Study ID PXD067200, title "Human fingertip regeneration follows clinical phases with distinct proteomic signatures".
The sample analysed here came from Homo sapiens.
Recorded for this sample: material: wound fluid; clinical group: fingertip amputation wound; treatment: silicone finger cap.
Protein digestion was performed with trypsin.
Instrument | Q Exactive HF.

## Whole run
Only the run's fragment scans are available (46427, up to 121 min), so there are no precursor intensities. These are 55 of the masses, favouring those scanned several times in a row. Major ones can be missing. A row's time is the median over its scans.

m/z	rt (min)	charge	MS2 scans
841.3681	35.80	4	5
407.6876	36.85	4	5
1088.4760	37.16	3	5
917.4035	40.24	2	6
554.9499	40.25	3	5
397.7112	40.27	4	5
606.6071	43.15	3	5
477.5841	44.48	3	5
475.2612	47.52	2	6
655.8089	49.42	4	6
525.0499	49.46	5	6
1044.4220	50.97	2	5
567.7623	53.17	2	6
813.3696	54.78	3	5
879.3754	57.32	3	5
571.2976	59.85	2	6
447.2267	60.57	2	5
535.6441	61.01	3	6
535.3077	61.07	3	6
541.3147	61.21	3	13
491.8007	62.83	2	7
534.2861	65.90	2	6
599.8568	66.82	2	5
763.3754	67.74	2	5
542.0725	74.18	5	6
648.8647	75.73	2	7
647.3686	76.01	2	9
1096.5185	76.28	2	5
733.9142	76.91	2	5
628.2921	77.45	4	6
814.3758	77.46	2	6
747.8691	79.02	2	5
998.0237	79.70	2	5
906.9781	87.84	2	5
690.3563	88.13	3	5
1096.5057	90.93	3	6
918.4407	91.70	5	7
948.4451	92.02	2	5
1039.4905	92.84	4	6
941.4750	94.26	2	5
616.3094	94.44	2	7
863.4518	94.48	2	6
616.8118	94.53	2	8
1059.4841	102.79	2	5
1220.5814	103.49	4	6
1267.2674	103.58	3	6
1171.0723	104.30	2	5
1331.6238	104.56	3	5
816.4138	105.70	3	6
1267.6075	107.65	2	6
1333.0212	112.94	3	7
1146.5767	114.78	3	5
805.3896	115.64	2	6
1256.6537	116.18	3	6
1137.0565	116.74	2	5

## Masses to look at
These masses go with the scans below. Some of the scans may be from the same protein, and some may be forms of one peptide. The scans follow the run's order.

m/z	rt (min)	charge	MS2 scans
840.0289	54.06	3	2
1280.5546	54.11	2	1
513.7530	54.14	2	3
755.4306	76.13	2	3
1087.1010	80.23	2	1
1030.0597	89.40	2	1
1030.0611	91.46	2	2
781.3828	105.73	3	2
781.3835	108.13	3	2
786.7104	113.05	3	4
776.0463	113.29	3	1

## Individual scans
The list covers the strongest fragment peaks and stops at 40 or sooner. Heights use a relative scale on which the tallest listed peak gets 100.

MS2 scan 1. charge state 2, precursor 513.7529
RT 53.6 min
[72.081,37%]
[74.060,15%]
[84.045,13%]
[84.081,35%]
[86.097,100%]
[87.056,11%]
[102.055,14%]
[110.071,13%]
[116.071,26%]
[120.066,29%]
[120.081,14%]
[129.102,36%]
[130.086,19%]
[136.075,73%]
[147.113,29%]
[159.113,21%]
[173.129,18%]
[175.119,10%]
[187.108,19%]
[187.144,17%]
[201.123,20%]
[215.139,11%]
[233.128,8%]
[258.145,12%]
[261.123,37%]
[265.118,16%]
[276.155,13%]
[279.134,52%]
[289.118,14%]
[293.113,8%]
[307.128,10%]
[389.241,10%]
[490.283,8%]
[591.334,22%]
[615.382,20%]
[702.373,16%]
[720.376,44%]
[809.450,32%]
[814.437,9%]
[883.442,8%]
Peaks accounted for: y1 at 147.113; y2 at 276.155; y3 at 389.241; y4 at 490.283; y5 at 591.334; y6 at 720.376; y7 at 883.442; b2 at 307.128; y1-H2O at 129.102; y1-NH3 at 130.086; y2-H2O at 258.145; b2-H2O at 289.118; a1 at 116.071; a2 at 279.134; internal TL-CO at 187.144; internal TL at 215.139; internal YE-CO at 265.118; internal YE at 293.113; imm T at 74.060; imm E-H2O at 84.045; imm K-NH3 at 84.081; imm L/I at 86.097; imm E at 102.055; imm Y at 136.075
Call: (ac)-TYETTLEK (85%)
Protein: Albumin (ALB, P02768)

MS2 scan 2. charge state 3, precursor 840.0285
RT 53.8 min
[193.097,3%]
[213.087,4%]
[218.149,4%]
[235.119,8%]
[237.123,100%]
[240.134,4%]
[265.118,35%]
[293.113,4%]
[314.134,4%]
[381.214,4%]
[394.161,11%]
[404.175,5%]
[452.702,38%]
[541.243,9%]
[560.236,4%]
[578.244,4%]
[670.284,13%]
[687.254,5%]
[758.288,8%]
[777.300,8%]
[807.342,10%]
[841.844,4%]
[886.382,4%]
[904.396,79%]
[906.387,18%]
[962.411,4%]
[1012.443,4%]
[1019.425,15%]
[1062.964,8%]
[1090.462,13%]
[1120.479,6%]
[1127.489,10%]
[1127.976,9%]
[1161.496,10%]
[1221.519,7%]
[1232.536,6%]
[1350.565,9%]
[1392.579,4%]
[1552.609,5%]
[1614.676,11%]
Peaks accounted for: y2 at 218.149; y3 at 381.214; y4 at 541.243; y5 at 670.284; y6 at 807.342; y6++ at 404.175; y7 at 904.396; y7++ at 452.702; y8 at 1019.425; y9 at 1090.462; y10 at 1161.496; y11 at 1232.536; y12 at 1392.579; y13 at 1552.609; y17++ at 1012.443; y18++ at 1062.964; y19++ at 1127.489; b2 at 265.118; b3 at 394.161; b14 at 1614.676; y7-H2O at 886.382; b5-H2O at 578.244; a2 at 237.123; internal DP at 213.087; internal PH at 235.119; internal YE at 293.113; internal PHEC(cam)Y at 687.254; internal PHEC(cam)YA at 758.288
Call: TYETTLEKC(cam)C(cam)AAADPHEC(cam)YAK (99%)
Protein: Albumin (ALB, P02768)

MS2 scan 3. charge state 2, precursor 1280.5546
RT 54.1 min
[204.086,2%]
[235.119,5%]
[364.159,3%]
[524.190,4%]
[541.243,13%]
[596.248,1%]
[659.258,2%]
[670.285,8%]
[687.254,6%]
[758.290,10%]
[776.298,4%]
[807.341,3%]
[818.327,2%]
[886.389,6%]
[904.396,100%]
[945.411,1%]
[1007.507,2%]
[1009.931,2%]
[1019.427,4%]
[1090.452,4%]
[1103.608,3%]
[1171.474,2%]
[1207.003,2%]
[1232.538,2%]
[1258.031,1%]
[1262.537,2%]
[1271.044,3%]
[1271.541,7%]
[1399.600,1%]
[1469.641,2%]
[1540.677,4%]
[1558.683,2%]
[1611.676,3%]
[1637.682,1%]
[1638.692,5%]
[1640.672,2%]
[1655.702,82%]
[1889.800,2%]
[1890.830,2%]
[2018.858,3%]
Peaks accounted for: y4 at 541.243; y5 at 670.285; y6 at 807.341; y7 at 904.396; y8 at 1019.427; y9 at 1090.452; y11 at 1232.538; b5 at 596.248; b11 at 1399.600; b16 at 1890.830; y7-H2O at 886.389; b14-H2O at 1638.692; p-H2O++ at 1271.541; internal PH at 235.119; internal PHE at 364.159; internal PHEC(cam) at 524.190; internal PHEC(cam)Y at 687.254; internal PHEC(cam)YA at 758.290
Call: TYETTLEK(me3)C(cam)C(cam)AAADPHEC(cam)YAK (35%)
Protein: Albumin (ALB, P02768), if the peptide is right

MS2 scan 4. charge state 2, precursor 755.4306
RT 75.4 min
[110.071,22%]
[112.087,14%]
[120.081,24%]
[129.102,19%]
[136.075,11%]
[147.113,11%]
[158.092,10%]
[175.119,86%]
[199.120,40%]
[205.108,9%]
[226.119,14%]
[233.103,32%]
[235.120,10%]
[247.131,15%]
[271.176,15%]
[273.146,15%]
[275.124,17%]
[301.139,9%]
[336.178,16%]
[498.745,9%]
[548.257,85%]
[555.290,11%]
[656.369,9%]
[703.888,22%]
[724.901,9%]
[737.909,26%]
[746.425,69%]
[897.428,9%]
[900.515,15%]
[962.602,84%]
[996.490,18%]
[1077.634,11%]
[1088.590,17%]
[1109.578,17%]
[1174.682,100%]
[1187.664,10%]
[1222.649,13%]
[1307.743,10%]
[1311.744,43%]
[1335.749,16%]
Peaks accounted for: y1 at 175.119; y8 at 962.602; y9 at 1077.634; y10 at 1174.682; y11 at 1311.744; y11++ at 656.369; b1 at 199.120; b2 at 336.178; b4 at 548.257; b7 at 897.428; b8 at 996.490; b8++ at 498.745; b9 at 1109.578; b9++ at 555.290; b10 at 1222.649; b11 at 1335.749; y1-NH3 at 158.092; y2-NH3 at 271.176; a11 at 1307.743; p-H2O++ at 746.425; internal HP at 235.120; imm H at 110.071; imm R-NH3 at 112.087; imm Y at 136.075
Call: (ac)-RHPDYSVVLLLR (85%)
Protein: Albumin (ALB, P02768)

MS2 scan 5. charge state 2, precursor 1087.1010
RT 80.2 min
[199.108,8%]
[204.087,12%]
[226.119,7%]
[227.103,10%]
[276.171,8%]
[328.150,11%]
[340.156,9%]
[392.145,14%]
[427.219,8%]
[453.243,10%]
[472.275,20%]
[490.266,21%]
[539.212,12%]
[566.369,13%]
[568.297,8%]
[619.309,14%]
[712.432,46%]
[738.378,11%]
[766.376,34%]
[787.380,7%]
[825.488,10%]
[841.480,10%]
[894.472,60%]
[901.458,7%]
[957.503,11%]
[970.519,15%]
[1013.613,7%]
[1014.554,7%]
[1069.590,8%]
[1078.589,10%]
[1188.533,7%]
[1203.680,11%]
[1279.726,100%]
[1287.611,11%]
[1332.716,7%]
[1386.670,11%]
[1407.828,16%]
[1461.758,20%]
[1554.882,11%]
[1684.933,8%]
Peaks accounted for: y6 at 712.432; y7 at 841.480; y8 at 970.519; y9 at 1069.590; y11 at 1279.726; y12 at 1407.828; y13 at 1554.882; b4 at 490.266; b5 at 619.309; b6 at 766.376; b7 at 894.472; b10 at 1203.680; b11 at 1332.716; b12 at 1461.758; b16++ at 957.503; a6 at 738.378; p-NH3++ at 1078.589; internal EP-CO at 199.108; internal PQ at 226.119; internal EP at 227.103; internal FK at 276.171; internal FDE at 392.145; internal PQNL at 453.243; internal FDEF at 539.212; internal PLVEE at 568.297
Call: KVFDEFKPLVEEPQNLIK (99%)
Protein: Albumin (ALB, P02768)

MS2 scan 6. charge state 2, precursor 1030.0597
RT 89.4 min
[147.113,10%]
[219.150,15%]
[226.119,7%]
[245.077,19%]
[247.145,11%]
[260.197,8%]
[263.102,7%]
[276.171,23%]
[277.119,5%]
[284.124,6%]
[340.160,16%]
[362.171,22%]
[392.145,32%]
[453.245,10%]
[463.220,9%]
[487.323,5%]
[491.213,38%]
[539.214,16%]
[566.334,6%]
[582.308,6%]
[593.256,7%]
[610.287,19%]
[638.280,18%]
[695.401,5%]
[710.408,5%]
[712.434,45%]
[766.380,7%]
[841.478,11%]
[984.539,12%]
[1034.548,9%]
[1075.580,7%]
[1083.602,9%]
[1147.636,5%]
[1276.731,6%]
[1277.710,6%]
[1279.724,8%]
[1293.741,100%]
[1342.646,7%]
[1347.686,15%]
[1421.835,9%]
Compared with scan 5, the neutral mass is about 114.08 Da lighter. The peaks in common include scan 5's y6 and y7. Moved by the same mass: scan 5's b12 to 1347.686 (b11 here), y12 to 1293.741 (y11 here).
Peaks accounted for: y1 at 147.113; y2 at 260.197; y4 at 487.323; y6 at 712.434; y7 at 841.478; y8 at 984.539; y9 at 1083.602; y11 at 1293.741; y12 at 1421.835; b2 at 247.145; b3 at 362.171; b4 at 491.213; b5 at 638.280; b6 at 766.380; b9 at 1075.580; b11 at 1347.686; y6-NH3 at 695.401; a2 at 219.150; a4 at 463.220; a5 at 610.287; internal PQ at 226.119; internal DE at 245.077; internal FD at 263.102; internal FK at 276.171; internal EF at 277.119; internal PQN at 340.160; internal FDE at 392.145; internal PQNL at 453.245; internal FDEF at 539.214
Call: VFDEFKPLVE(me)EPQNLIK (85%)
Protein: Albumin (ALB, P02768)

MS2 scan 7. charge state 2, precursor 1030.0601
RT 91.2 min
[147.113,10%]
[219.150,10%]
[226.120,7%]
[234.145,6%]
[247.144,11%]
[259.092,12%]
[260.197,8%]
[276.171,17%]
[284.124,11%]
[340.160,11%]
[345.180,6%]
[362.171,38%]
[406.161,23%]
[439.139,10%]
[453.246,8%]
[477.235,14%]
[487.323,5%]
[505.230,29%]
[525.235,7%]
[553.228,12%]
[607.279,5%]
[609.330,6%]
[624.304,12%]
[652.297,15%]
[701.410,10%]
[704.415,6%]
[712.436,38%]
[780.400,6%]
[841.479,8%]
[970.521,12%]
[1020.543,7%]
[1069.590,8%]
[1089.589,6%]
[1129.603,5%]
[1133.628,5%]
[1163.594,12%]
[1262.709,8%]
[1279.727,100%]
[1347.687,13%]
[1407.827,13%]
Same precursor as scan 6, but 2 min later. A modification may sit on another residue here, which would move the fragments between the two sites. Shared peaks include that scan's b2, b3, b11, y1, y2, y4, y6 and y7.
Peaks accounted for: y1 at 147.113; y2 at 260.197; y4 at 487.323; y6 at 712.436; y7 at 841.479; y8 at 970.521; y9 at 1069.590; y11 at 1279.727; y12 at 1407.827; y12++ at 704.415; b2 at 247.144; b3 at 362.171; b4 at 505.230; b5 at 652.297; b6 at 780.400; b9 at 1089.589; b11 at 1347.687; y11-NH3 at 1262.709; a2 at 219.150; a4 at 477.235; a5 at 624.304; internal PQ at 226.120; internal DE(me) at 259.092; internal FK at 276.171; internal PQN at 340.160; internal FDE(me) at 406.161; internal PQNL at 453.246; internal FDE(me)F at 553.228
Call: VFDE(me)FKPLVEEPQNLIK (90%)
Protein: Albumin (ALB, P02768)

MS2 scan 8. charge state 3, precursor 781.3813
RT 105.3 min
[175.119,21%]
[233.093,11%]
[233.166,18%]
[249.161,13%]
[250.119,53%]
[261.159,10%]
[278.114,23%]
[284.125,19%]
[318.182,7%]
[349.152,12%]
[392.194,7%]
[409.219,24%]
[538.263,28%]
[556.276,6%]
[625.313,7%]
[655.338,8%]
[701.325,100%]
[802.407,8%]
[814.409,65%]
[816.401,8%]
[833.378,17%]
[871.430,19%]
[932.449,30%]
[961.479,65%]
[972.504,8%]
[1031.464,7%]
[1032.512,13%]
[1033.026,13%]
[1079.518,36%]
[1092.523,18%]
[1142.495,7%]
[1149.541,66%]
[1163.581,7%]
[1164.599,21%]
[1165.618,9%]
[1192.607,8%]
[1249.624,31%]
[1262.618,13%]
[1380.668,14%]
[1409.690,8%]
Peaks accounted for: y1 at 175.119; y3 at 409.219; y4 at 538.263; y5 at 701.325; y6 at 814.409; y7 at 961.479; y8 at 1092.523; y9 at 1149.541; y10 at 1262.618; y11 at 1409.690; b2 at 278.114; b3 at 349.152; y3-NH3 at 392.194; a2 at 250.119; internal FL-CO at 233.166; internal FL at 261.159; internal FLG at 318.182
Call: NYAEAK(ac)DVFLGMFLYEYAR (90%)
Protein: Albumin (ALB, P02768)

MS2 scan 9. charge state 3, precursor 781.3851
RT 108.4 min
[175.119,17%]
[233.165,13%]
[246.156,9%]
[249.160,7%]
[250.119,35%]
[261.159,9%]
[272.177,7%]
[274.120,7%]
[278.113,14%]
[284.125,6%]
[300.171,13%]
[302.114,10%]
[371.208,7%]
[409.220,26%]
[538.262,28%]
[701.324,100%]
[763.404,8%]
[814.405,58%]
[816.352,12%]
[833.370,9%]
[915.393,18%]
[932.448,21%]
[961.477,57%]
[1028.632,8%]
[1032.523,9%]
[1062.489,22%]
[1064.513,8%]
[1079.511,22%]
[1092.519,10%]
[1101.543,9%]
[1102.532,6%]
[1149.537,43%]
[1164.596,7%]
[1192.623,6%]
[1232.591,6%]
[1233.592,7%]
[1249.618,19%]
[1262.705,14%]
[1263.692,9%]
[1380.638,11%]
Same precursor as scan 8, but 3 min later. A modification may sit on another residue here, which would move the fragments between the two sites. Recurring here: that scan's y1, y3, y4, y5, y6, y7, y8 and y9.
Peaks accounted for: y1 at 175.119; y2 at 246.156; y3 at 409.220; y4 at 538.262; y5 at 701.324; y6 at 814.405; y7 at 961.477; y8 at 1092.519; y9 at 1149.537; b2 at 278.113; a2 at 250.119; internal FL-CO at 233.165; internal FL at 261.159
Call: NYAEAK(me3)DVFLGMFLYEYAR (80%)
Protein: Albumin (ALB, P02768), if the peptide is right

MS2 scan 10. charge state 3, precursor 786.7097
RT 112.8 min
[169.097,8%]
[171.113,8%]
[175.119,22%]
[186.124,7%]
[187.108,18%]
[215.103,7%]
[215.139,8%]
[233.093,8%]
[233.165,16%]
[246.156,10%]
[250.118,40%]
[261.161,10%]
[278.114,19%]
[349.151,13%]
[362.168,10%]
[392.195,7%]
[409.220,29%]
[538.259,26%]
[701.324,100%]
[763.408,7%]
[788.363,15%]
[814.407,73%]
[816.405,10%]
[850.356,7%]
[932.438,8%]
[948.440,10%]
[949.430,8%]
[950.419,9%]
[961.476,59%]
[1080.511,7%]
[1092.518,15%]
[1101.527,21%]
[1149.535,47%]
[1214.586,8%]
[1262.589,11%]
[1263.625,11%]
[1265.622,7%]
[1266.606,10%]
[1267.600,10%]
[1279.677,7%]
Against scan 8, the neutral mass is about 15.99 Da heavier. The peaks in common include scan 8's y1, y3, y4, y5, y6, y7, y8 and y9.
Peaks accounted for: y1 at 175.119; y2 at 246.156; y3 at 409.220; y4 at 538.259; y5 at 701.324; y6 at 814.407; y7 at 961.476; y8 at 1092.518; y9 at 1149.535; b2 at 278.114; b3 at 349.151; b7 at 850.356; b8 at 949.430; b11 at 1266.606; y3-NH3 at 392.195; a2 at 250.118; internal LG at 171.113; internal DV-CO at 187.108; internal DV at 215.103; internal FL-CO at 233.165; internal FL at 261.161; internal DVF at 362.168; b11 M+1 at 1267.600
Call: NYAEAK(cm)DVFLGMFLYEYAR (70%)
Protein: Albumin (ALB, P02768), if the peptide is right

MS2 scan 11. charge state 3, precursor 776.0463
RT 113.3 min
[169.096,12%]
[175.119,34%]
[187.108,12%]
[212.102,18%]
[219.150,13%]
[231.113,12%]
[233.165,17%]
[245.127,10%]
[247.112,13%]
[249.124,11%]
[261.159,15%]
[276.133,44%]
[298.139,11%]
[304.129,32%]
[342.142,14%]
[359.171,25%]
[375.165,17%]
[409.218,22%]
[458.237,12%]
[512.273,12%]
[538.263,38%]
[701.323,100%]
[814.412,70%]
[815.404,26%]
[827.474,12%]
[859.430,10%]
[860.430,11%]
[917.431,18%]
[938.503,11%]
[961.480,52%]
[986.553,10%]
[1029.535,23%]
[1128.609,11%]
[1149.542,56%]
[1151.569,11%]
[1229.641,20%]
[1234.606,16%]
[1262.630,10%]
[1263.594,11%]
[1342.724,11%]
Compared with scan 8, this peptide measures about 16.01 Da lighter. Recurring here: that scan's y1, y3, y4, y5, y6, y7, y9 and y10.
Peaks accounted for: y1 at 175.119; y3 at 409.218; y4 at 538.263; y5 at 701.323; y6 at 814.412; y7 at 961.480; y9 at 1149.542; y10 at 1262.630; b2 at 304.129; b3 at 375.165; b8 at 917.431; b11 at 1234.606; a2 at 276.133; internal FL-CO at 233.165; internal FL at 261.159
Call: (+26)-NYAEAKDVFLGMFLYEYAR (85%)
Protein: Albumin (ALB, P02768)

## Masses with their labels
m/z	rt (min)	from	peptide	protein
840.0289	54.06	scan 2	TYETTLEKC(cam)C(cam)AAADPHEC(cam)YAK	ALB
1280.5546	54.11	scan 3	TYETTLEK(me3)C(cam)C(cam)AAADPHEC(cam)YAK (only a guess)	ALB, if the peptide is right
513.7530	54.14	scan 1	(ac)-TYETTLEK	ALB
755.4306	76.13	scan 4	(ac)-RHPDYSVVLLLR	ALB
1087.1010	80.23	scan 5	KVFDEFKPLVEEPQNLIK	ALB
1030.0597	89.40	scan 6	VFDEFKPLVE(me)EPQNLIK	ALB
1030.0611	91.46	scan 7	VFDE(me)FKPLVEEPQNLIK	ALB
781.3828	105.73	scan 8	NYAEAK(ac)DVFLGMFLYEYAR	ALB
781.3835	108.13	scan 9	NYAEAK(me3)DVFLGMFLYEYAR (uncertain)	ALB, if the peptide is right
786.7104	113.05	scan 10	NYAEAK(cm)DVFLGMFLYEYAR (uncertain)	ALB, if the peptide is right
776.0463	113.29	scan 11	(+26)-NYAEAKDVFLGMFLYEYAR	ALB

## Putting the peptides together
- Scans 1, 2, 4, 5, 6, 7, 8 and 11: 6 peptides of Albumin (ALB, P02768). These scans cover residues 342-372 and 376-413 of its 609 residues. Scans 3, 9 and 10 may belong here too.